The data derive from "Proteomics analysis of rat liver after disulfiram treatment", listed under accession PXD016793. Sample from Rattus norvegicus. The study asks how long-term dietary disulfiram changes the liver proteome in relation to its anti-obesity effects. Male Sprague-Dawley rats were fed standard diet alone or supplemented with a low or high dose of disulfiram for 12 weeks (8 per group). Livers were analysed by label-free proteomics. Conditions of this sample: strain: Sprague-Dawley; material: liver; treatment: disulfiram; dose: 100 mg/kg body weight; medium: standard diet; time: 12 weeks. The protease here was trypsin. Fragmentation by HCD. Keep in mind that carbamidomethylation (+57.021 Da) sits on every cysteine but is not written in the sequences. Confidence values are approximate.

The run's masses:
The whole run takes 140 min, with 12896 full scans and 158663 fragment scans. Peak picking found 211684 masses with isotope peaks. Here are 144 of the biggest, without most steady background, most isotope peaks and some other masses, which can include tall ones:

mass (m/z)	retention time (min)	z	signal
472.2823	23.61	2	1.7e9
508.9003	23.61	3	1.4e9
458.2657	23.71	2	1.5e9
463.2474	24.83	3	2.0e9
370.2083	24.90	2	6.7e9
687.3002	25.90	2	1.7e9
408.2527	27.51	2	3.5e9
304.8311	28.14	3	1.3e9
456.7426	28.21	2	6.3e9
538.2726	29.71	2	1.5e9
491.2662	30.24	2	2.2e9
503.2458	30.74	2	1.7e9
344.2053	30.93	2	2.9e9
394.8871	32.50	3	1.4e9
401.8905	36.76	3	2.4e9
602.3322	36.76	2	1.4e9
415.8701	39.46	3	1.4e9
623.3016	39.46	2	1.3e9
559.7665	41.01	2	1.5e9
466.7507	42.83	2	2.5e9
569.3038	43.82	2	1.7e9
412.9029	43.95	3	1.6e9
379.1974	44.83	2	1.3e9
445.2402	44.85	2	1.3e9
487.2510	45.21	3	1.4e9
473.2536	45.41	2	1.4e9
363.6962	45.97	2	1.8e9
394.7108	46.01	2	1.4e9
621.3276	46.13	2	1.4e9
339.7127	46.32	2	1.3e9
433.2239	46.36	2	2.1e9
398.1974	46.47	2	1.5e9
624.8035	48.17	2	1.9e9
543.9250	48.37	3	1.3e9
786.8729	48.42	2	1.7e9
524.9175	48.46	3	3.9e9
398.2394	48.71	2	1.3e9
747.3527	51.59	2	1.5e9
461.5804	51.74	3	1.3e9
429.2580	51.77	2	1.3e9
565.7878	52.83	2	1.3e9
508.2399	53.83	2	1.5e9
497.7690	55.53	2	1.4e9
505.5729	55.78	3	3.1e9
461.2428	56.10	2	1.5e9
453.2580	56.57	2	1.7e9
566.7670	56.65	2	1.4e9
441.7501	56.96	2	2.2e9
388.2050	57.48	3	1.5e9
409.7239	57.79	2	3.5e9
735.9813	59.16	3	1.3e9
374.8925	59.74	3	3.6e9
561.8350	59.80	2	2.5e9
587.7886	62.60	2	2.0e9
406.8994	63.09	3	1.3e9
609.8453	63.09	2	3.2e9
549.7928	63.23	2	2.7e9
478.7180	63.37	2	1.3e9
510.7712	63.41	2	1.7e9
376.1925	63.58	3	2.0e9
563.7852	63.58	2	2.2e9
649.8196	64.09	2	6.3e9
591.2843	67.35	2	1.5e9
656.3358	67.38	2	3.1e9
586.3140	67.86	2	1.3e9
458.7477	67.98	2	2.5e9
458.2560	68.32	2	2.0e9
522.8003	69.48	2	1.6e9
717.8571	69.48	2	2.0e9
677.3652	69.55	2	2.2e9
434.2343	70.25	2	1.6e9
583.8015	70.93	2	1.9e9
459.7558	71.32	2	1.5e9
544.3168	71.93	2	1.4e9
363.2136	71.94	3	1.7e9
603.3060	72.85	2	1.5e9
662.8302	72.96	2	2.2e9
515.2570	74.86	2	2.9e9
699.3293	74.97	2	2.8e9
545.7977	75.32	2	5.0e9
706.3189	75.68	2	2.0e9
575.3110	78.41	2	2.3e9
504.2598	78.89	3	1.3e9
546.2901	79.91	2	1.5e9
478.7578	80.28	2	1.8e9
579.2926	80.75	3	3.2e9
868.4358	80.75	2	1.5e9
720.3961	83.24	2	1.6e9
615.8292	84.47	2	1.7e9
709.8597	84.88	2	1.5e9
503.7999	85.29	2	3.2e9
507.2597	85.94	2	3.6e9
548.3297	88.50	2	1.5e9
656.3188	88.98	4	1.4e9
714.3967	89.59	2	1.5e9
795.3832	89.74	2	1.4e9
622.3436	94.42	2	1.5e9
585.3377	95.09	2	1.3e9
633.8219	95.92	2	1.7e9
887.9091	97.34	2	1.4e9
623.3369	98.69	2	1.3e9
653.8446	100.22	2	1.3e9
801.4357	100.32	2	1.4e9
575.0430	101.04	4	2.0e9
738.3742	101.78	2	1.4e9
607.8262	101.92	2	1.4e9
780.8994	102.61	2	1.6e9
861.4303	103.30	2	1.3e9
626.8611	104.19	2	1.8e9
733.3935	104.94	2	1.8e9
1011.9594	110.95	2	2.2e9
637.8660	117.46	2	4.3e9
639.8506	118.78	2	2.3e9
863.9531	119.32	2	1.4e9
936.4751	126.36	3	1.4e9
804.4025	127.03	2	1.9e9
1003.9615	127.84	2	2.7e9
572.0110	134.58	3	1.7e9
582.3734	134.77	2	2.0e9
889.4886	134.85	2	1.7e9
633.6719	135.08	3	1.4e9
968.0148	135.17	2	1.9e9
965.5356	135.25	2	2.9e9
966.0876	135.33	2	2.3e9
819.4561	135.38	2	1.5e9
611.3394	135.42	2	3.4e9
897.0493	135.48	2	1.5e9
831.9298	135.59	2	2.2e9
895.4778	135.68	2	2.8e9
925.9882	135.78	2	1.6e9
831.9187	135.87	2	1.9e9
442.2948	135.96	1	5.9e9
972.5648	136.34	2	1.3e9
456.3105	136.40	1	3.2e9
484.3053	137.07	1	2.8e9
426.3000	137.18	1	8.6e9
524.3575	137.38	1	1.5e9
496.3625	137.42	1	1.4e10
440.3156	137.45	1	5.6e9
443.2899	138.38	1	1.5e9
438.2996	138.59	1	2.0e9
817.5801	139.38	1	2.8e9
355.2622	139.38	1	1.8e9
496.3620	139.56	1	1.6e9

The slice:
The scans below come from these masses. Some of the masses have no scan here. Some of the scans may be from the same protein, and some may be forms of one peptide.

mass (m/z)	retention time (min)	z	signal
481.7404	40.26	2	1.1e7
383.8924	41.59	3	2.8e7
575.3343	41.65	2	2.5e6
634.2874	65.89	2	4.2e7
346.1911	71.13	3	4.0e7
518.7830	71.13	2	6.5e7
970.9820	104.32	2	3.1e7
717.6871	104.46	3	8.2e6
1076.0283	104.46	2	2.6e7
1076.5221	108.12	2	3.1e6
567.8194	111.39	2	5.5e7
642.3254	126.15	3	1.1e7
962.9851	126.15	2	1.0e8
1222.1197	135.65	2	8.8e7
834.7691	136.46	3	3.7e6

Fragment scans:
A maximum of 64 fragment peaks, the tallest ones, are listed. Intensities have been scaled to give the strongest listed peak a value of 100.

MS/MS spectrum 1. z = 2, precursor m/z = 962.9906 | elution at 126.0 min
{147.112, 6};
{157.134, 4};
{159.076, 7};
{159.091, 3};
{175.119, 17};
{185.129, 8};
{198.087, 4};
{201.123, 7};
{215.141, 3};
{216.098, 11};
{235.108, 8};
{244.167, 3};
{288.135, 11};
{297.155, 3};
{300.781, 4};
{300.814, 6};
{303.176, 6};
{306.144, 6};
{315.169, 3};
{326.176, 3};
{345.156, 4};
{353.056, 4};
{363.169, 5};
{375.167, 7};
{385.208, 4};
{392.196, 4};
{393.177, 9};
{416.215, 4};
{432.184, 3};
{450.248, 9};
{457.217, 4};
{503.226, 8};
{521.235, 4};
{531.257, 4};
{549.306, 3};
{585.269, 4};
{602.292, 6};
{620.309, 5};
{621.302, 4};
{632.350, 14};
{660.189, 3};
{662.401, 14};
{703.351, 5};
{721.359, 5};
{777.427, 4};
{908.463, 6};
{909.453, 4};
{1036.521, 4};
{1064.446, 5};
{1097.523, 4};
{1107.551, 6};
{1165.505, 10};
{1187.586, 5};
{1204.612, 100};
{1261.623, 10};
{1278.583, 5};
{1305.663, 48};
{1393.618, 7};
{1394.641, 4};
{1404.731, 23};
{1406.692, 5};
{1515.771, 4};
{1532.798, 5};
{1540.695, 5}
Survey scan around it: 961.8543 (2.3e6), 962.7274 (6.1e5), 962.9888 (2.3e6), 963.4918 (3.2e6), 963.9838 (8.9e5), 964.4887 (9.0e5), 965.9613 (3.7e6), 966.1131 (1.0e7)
Fragment assignments:
175.119	y1
303.176	y2
450.248	y3
549.306	y4
662.401	y5
777.427	y6
908.463	y7
1036.521	y8
1107.551	y9
1204.612	y10
1305.663	y11
1404.731	y12
1532.798	y13
159.076	b2
306.144	b3
393.177	b4
521.235	b5
620.309	b6
721.359	b7
1187.586	y10-NH3
1515.771	y13-NH3
288.135	b3-H2O
375.167	b4-H2O
503.226	b5-H2O
602.292	b6-H2O
703.351	b7-H2O
198.087	int SQ-H2O
201.123	int VT
216.098	int SQ
235.108	int SF
297.155	int PAQ
315.169	int SQV
345.156	int FSQ-H2O
363.169	int FSQ
416.215	int SQVT
Match: ASFSQVTPAQMDLVFQR
Estimated probability: 90%
Source protein: Kynurenine/alpha-aminoadipate aminotransferase, mitochondrial (Aadat, Q64602)

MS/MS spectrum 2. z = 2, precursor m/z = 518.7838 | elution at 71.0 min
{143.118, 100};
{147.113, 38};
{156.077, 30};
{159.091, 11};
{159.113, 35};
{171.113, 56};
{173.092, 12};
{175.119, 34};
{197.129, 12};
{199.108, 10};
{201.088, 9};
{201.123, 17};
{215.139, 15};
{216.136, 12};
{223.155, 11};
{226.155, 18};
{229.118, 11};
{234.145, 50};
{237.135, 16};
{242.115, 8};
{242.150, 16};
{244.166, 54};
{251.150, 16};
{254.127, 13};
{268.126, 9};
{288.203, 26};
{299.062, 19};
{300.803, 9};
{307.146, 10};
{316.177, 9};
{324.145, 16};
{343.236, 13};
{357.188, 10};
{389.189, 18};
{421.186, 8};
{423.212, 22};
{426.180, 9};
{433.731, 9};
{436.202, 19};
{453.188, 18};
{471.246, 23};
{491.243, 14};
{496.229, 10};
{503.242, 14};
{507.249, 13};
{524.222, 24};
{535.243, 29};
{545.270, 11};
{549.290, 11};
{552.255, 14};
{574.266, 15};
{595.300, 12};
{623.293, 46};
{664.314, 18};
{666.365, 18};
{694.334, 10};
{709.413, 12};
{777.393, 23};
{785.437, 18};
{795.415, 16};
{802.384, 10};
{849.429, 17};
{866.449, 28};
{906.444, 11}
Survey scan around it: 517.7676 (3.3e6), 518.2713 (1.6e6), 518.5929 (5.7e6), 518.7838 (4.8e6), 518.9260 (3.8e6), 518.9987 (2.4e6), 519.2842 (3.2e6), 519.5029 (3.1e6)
Fragment assignments:
147.113	y1
244.166	y2
343.236	y3
666.365	y5
795.415	y6
866.449	y7
433.731	y7^2
171.113	b2
242.150	b3
694.334	b6
226.155	y2-H2O
849.429	y7-NH3
143.118	a2
423.212	int WHV
453.188	int EWH
524.222	int AEWH
552.255	int EWHV
159.091	imm. W
Match: GLAEWHVPK
Estimated probability: 99%
Source protein: Kynurenine/alpha-aminoadipate aminotransferase, mitochondrial (Aadat, Q64602)
Probable second peptide in the scan: HLM[Oxidation]HLELDISDSK, charge 3, m/z 518.59; its peaks: y2 234.145, b2 251.150, y4 436.202, b4 535.243, y5 549.290, y6 664.314, y8 906.444

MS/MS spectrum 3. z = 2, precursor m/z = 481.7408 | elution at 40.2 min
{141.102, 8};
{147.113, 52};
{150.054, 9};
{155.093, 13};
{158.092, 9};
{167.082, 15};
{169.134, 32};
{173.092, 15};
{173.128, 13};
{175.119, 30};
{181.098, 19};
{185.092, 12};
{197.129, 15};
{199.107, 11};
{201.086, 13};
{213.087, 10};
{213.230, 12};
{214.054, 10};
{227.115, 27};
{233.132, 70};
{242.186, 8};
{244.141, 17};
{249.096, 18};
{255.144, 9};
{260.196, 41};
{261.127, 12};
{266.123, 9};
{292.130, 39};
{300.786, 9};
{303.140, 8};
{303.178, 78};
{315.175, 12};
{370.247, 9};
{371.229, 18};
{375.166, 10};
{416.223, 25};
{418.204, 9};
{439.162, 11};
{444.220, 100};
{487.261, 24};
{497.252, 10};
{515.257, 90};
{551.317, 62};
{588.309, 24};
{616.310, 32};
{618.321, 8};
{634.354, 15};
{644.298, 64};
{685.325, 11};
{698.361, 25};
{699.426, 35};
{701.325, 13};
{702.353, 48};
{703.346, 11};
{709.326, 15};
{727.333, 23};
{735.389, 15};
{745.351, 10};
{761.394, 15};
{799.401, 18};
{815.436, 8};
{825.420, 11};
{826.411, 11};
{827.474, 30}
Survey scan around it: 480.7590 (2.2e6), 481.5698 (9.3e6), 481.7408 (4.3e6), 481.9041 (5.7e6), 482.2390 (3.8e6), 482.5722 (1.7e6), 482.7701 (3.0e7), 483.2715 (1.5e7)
Fragment assignments:
175.119	y1
303.178	y2
418.204	y3
588.309	y5
702.353	y6
815.436	y7
261.127	b2
375.166	b3
158.092	y1-NH3
685.325	y6-NH3
197.129	b2-CH4SO
233.132	a2
Match: M[Oxidation]LNGLDQR
Estimated probability: 99%
Source protein: Retinol dehydrogenase 16 (Rdh16, P50170)

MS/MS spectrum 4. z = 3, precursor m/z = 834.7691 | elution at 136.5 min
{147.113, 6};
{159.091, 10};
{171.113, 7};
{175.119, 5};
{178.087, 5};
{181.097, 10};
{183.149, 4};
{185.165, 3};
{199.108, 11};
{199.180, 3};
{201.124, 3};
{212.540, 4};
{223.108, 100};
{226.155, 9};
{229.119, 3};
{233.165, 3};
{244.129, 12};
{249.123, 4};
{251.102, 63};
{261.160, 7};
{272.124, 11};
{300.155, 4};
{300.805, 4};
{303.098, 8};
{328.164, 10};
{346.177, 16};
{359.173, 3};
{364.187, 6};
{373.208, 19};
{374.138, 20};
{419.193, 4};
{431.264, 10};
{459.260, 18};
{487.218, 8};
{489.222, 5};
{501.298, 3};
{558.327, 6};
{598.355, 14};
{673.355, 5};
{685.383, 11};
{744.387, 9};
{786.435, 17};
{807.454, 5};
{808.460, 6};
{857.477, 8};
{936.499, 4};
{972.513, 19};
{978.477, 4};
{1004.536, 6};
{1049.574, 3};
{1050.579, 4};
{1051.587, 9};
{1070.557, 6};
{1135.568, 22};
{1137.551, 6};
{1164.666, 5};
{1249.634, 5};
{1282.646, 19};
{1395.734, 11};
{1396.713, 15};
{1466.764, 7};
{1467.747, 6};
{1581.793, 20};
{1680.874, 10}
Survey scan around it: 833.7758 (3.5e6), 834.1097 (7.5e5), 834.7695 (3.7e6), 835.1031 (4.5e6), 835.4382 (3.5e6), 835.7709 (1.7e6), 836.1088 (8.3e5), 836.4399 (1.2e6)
Fragment assignments:
147.113	y1
373.208	y3
501.298	y4
598.355	y5
685.383	y6
786.435	y7
972.513	y8
1135.568	y9
1282.646	y10
1395.734	y11
1466.764	y12
1581.793	y13
1680.874	y14
251.102	b2
364.187	b3
346.177	b3-H2O
223.108	a2
171.113	int PT-CO
181.097	int PT-H2O
199.108	int PT
226.155	int PK
233.165	int FL-CO
249.123	int TF
261.160	int FL
300.155	int DAL
459.260	int LPTF
558.327	int PTFLV
673.355	int PTFLVD
159.091	imm. W
Match: SYLPTFLVDALFYWTSPKPEK
Estimated probability: 99%
Source protein: Retinol dehydrogenase 16 (Rdh16, P50170)

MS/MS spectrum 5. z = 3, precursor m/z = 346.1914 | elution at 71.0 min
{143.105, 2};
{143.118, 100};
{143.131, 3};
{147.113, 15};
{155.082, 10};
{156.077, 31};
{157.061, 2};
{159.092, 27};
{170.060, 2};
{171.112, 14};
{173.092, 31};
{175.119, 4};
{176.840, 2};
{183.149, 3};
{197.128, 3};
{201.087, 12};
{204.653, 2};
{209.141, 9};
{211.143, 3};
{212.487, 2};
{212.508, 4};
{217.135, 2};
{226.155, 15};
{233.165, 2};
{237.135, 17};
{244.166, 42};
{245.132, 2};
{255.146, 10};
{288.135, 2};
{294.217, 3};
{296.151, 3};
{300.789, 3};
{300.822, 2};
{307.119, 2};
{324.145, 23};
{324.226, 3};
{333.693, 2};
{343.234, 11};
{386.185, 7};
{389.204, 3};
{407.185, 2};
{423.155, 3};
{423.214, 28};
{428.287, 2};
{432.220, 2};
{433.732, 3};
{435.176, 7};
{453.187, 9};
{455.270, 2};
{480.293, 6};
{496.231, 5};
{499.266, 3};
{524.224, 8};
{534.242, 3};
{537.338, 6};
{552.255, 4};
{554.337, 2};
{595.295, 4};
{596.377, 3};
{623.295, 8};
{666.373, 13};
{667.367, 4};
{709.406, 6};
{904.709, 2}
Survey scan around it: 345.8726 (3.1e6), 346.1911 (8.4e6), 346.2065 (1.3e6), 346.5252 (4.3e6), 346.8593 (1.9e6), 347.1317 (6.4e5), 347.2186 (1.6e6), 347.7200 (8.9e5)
Same neutral mass as scan 2, in a different charge state and at about the same time. Shared peaks include scan 2's b2, y1, y2, y3, y5 and y7^2.
Fragment assignments:
147.113	y1
244.166	y2
343.234	y3
480.293	y4
666.373	y5
333.693	y5^2
433.732	y7^2
171.112	b2
226.155	y2-H2O
389.204	y6-H2O^2
143.118	a2
173.092	int AE-CO
197.128	int VP
201.087	int AE
209.141	int HV-CO
237.135	int HV
296.151	int WH-CO
324.145	int WH
423.214	int WHV
435.176	int EWH-H2O
453.187	int EWH
524.224	int AEWH
552.255	int EWHV
159.092	imm. W
Match: GLAEWHVPK
Estimated probability: 99%
Source protein: Kynurenine/alpha-aminoadipate aminotransferase, mitochondrial (Aadat, Q64602)

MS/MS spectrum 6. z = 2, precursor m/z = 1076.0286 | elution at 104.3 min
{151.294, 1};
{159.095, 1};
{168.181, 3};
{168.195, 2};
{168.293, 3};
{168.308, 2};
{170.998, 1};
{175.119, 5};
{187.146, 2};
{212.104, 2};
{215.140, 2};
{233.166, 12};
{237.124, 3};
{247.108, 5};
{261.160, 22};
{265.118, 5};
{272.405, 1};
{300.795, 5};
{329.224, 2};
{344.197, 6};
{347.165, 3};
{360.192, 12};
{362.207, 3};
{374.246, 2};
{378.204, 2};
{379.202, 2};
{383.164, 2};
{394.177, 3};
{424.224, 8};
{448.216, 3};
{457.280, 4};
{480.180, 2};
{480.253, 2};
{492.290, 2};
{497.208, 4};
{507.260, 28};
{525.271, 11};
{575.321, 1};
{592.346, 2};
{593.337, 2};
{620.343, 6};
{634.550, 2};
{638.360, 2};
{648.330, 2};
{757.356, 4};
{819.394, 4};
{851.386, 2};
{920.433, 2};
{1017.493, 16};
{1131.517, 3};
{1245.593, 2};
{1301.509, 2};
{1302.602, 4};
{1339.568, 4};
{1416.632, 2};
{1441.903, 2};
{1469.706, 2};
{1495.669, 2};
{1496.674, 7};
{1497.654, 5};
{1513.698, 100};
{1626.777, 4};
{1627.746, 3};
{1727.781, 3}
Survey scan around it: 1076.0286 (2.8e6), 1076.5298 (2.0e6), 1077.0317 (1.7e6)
Fragment assignments:
175.119	y1
347.165	y3
448.216	y4
648.330	y6
819.394	y8
920.433	y9
1017.493	y10
1245.593	y12
1302.602	y13
1416.632	y14
1513.698	y15
757.356	y15^2
1626.777	y16
261.160	b2
424.224	b3
525.271	b4
638.360	b5
1495.669	y15-H2O
1496.674	y15-NH3
507.260	b4-H2O
620.343	b5-H2O
233.166	a2
187.146	int TI-CO
212.104	int PN
215.140	int TI
237.124	int YT-CO
247.108	int YT-H2O
265.118	int YT
360.192	int LYT-H2O
378.204	int LYT
383.164	int PNGN
497.208	int PNGNN
Match: FLYTIPNGNNPTGNSLTGDR
Estimated probability: 99%
Source protein: Kynurenine/alpha-aminoadipate aminotransferase, mitochondrial (Aadat, Q64602)

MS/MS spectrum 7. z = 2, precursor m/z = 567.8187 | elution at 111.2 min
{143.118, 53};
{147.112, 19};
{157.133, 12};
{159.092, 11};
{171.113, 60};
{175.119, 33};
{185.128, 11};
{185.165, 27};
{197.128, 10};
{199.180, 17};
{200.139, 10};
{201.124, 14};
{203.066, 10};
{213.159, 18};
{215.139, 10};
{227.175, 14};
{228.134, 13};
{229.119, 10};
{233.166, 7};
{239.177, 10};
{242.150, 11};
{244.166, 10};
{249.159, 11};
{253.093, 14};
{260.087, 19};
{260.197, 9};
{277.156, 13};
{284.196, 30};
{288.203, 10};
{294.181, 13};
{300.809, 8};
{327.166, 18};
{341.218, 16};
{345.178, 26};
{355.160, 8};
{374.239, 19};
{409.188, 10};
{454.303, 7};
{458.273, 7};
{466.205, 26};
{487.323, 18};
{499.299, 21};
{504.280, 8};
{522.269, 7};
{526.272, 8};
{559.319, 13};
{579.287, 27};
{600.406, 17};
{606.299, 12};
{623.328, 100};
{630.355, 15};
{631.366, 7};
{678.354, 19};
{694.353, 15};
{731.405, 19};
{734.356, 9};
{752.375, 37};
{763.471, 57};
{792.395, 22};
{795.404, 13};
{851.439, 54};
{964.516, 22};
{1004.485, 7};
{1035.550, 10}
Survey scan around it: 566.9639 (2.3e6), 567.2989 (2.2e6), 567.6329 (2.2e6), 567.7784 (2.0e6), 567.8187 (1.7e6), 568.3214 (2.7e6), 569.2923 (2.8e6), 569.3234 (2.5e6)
Fragment assignments:
175.119	y1
526.272	y4
623.328	y5
752.375	y6
851.439	y7
964.516	y8
1035.550	y9
171.113	b2
284.196	b3
606.299	y5-NH3
734.356	y6-H2O
143.118	a2
Match: VAIVEPGFFR
Estimated probability: 99%
Source protein: Retinol dehydrogenase 16 (Rdh16, P50170)

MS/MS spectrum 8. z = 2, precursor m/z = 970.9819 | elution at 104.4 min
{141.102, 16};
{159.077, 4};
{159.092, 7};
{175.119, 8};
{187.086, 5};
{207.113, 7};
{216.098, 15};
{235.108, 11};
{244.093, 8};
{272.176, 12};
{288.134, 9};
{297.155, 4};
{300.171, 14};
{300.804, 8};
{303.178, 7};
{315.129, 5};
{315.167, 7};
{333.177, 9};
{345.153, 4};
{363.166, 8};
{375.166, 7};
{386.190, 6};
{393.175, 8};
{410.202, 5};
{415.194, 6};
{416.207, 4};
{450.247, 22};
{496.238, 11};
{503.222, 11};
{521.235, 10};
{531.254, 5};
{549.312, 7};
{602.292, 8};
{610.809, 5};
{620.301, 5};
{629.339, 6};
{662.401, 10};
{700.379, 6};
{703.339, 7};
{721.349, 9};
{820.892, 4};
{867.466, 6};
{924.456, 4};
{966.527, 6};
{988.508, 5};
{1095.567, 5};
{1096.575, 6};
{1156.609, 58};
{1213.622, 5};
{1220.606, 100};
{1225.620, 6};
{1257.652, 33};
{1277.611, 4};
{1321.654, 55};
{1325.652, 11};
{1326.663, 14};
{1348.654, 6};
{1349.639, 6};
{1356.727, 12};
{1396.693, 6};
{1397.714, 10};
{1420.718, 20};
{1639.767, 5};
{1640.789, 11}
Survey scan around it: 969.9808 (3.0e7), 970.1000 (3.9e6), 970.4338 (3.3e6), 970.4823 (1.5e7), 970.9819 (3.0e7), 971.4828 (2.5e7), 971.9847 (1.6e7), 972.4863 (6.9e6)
Relative to scan 1, this peptide measures about 15.98 Da heavier. The peaks in common include scan 1's b5, b6, b7, y1, y2, y3, y4 and y5. Moved by the same mass: that scan's y7 to 924.456, y10 to 1220.606, y11 to 1321.654, y12 to 1420.718.
Fragment assignments:
175.119	y1
303.178	y2
450.247	y3
549.312	y4
662.401	y5
924.456	y7
1220.606	y10
610.809	y10^2
1321.654	y11
1420.718	y12
159.077	b2
393.175	b4
521.235	b5
620.301	b6
721.349	b7
1156.609	y10-CH4SO
1257.652	y11-CH4SO
1356.727	y12-CH4SO
288.134	b3-H2O
375.166	b4-H2O
503.222	b5-H2O
602.292	b6-H2O
703.339	b7-H2O
216.098	int SQ
297.155	int PAQ
315.167	int SQV
Match: ASFSQVTPAQM[Oxidation]DLVFQR
Estimated probability: 99%
Source protein: Kynurenine/alpha-aminoadipate aminotransferase, mitochondrial (Aadat, Q64602)
Probable second peptide in the scan: YAQDFGVVEENCFPYTATDAPCKPK, charge 3, m/z 969.77; its peaks: b2 235.108, b3 363.166, y5 629.339, y6 700.379, y12 1348.654

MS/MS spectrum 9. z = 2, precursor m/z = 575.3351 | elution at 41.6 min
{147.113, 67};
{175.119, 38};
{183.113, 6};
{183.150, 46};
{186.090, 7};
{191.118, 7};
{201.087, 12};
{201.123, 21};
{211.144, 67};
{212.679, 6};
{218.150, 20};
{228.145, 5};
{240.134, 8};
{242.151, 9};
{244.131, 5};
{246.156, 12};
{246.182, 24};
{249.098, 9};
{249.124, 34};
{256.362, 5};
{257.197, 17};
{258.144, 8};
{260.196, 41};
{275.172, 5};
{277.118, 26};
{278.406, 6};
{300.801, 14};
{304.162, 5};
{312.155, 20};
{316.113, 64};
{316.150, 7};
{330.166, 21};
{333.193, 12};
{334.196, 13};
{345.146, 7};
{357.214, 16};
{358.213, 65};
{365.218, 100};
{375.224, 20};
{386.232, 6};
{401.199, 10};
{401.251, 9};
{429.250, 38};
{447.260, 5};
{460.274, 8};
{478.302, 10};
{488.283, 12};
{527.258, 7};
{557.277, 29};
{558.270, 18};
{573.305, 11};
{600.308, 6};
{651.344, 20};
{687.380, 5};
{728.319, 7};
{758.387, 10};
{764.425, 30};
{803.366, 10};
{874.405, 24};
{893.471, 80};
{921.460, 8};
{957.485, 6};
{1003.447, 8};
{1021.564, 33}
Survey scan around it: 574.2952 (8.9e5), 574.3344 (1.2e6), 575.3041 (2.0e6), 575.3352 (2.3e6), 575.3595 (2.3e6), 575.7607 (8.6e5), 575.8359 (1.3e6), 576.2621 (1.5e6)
Fragment assignments:
175.119	y1
246.156	y2
488.283	y4
651.344	y5
764.425	y6
893.471	y7
1021.564	y8
257.197	b2
228.145	y2-H2O
Match: KKEIYELAR
Estimated probability: 99%
Source protein: Kynurenine/alpha-aminoadipate aminotransferase, mitochondrial (Aadat, Q64602)
Probable second peptide in the scan: FEAFEHENK, charge 2, m/z 575.76; its peaks: y1 147.113, b2 277.118, y4 527.258, y6 803.366, y7 874.405, y8 1003.447

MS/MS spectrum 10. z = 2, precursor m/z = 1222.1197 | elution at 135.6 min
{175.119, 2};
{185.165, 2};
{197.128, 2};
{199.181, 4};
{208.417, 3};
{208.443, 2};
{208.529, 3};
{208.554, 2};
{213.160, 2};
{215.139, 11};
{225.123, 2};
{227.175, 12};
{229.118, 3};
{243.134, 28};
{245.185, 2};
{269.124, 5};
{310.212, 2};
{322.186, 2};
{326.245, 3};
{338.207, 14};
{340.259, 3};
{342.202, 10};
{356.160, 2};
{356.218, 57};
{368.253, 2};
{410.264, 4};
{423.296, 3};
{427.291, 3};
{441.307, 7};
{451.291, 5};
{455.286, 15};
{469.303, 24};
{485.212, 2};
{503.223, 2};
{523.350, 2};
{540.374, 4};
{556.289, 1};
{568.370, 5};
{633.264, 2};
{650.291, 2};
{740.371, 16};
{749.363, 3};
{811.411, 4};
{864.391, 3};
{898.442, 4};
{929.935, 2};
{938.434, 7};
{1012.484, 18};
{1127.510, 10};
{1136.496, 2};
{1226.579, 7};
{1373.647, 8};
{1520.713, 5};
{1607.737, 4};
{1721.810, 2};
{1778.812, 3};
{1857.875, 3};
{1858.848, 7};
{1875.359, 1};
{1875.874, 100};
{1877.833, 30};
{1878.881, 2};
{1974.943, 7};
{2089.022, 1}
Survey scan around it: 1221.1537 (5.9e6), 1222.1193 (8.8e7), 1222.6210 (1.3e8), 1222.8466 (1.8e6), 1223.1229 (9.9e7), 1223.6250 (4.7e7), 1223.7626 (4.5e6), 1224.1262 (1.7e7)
Fragment assignments:
175.119	y1
322.186	y2
556.289	y4
740.371	y6
811.411	y7
898.442	y8
1012.484	y9
1127.510	y10
1226.579	y11
1373.647	y12
1520.713	y13
1607.737	y14
1778.812	y16
1875.874	y17
938.434	y17^2
243.134	b2
356.218	b3
469.303	b4
568.370	b5
1858.848	y17-NH3
225.123	b2-H2O
338.207	b3-H2O
451.291	b4-H2O
215.139	a2
441.307	a4
540.374	a5
185.165	int LV-CO
197.128	int VP
199.181	int IL-CO
213.160	int LV
227.175	int IL
269.124	int PGN
310.212	int LVP
326.245	int LLV
340.259	int ILL
423.296	int LLVP
503.223	int PGNSF
650.291	int PGNSFF
Match: EILLVPGNSFFVDNSAPSSFFR
Estimated probability: 99%
Source protein: Kynurenine/alpha-aminoadipate aminotransferase, mitochondrial (Aadat, Q64602)

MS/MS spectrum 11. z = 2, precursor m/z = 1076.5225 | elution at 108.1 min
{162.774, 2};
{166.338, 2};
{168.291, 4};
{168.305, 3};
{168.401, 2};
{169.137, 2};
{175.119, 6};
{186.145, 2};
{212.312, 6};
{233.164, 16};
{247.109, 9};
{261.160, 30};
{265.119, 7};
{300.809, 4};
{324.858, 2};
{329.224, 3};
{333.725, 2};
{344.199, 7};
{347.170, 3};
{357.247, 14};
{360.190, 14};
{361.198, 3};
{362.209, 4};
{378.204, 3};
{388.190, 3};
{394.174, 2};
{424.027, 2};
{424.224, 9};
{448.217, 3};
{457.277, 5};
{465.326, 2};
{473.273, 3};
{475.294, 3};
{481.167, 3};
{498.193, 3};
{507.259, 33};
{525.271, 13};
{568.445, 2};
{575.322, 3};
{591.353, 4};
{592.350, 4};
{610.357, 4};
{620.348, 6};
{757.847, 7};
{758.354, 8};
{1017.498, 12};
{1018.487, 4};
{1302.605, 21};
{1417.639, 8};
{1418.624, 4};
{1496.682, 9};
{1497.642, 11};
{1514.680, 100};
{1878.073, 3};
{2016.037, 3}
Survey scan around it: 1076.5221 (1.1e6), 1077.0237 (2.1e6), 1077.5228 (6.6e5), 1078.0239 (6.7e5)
Fragment assignments:
175.119	y1
347.170	y3
448.217	y4
1017.498	y10
1302.605	y13
1417.639	y14
1514.680	y15
757.847	y15^2
261.160	b2
424.224	b3
525.271	b4
1496.682	y15-H2O
507.259	b4-H2O
620.348	b5-H2O
233.164	a2
247.109	int YT-H2O
265.119	int YT
360.190	int LYT-H2O
378.204	int LYT
498.193	int PN[Deamidated]GNN
758.354	y15^2+i
Match: FLYTIPN[Deamidated]GNNPTGNSLTGDR
Estimated probability: 40%
Could also be: anything else - 60%
Source protein: Kynurenine/alpha-aminoadipate aminotransferase, mitochondrial (Aadat, Q64602), if the peptide is right

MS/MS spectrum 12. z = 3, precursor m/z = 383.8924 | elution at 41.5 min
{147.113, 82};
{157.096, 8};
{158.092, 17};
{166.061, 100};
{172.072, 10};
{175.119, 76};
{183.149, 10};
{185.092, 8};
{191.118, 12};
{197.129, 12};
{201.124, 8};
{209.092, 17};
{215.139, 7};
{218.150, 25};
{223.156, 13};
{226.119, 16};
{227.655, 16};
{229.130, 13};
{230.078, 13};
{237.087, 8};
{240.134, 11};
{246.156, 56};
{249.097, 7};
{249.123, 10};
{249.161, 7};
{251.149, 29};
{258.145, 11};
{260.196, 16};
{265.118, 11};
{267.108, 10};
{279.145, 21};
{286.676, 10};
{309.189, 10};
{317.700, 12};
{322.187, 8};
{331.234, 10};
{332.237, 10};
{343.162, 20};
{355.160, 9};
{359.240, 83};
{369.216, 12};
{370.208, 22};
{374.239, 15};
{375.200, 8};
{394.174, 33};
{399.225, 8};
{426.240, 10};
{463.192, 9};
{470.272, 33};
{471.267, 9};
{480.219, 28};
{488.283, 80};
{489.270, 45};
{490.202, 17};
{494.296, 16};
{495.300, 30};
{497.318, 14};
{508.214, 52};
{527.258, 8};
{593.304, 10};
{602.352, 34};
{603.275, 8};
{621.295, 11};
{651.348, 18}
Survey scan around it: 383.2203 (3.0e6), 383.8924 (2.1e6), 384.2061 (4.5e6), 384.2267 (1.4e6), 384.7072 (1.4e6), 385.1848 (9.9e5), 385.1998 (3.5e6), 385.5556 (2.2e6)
The same neutral mass as scan 9, in a different charge state and at about the same time. The peaks in common include scan 9's y1, y2, y4 and y5.
Fragment assignments:
175.119	y1
246.156	y2
359.240	y3
488.283	y4
651.348	y5
158.092	y1-NH3
229.130	y2-NH3
470.272	y4-H2O
369.216	b3-NH3
Match: KKEIYELAR
Estimated probability: 99%
Source protein: Kynurenine/alpha-aminoadipate aminotransferase, mitochondrial (Aadat, Q64602)

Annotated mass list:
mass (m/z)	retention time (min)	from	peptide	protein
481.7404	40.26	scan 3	M[Oxidation]LNGLDQR	Rdh16
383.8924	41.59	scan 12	KKEIYELAR	Aadat
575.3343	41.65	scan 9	KKEIYELAR	Aadat
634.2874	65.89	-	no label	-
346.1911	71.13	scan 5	GLAEWHVPK	Aadat
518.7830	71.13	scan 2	GLAEWHVPK	Aadat
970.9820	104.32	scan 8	ASFSQVTPAQM[Oxidation]DLVFQR	Aadat
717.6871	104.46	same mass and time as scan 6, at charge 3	FLYTIPNGNNPTGNSLTGDR	Aadat
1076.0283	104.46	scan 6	FLYTIPNGNNPTGNSLTGDR	Aadat
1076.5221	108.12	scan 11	FLYTIPN[Deamidated]GNNPTGNSLTGDR (only a guess)	Aadat, if the peptide is right
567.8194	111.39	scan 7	VAIVEPGFFR	Rdh16
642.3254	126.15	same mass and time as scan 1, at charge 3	ASFSQVTPAQMDLVFQR	Aadat
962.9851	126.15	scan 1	ASFSQVTPAQMDLVFQR	Aadat
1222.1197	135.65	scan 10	EILLVPGNSFFVDNSAPSSFFR	Aadat
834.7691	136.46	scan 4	SYLPTFLVDALFYWTSPKPEK	Rdh16

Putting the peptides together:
- Scans 1, 2, 5, 6, 8, 9, 10 and 12: 5 peptides of Kynurenine/alpha-aminoadipate aminotransferase, mitochondrial (Aadat, Q64602). These scans cover residues 193-221, 343-351 and 378-416 of its 425 residues. Scan 11 may belong here too.
- Scans 3, 4 and 7: 3 peptides of Retinol dehydrogenase 16 (Rdh16, P50170). These scans cover residues 201-210, 249-256 and 295-315 of its 317 residues.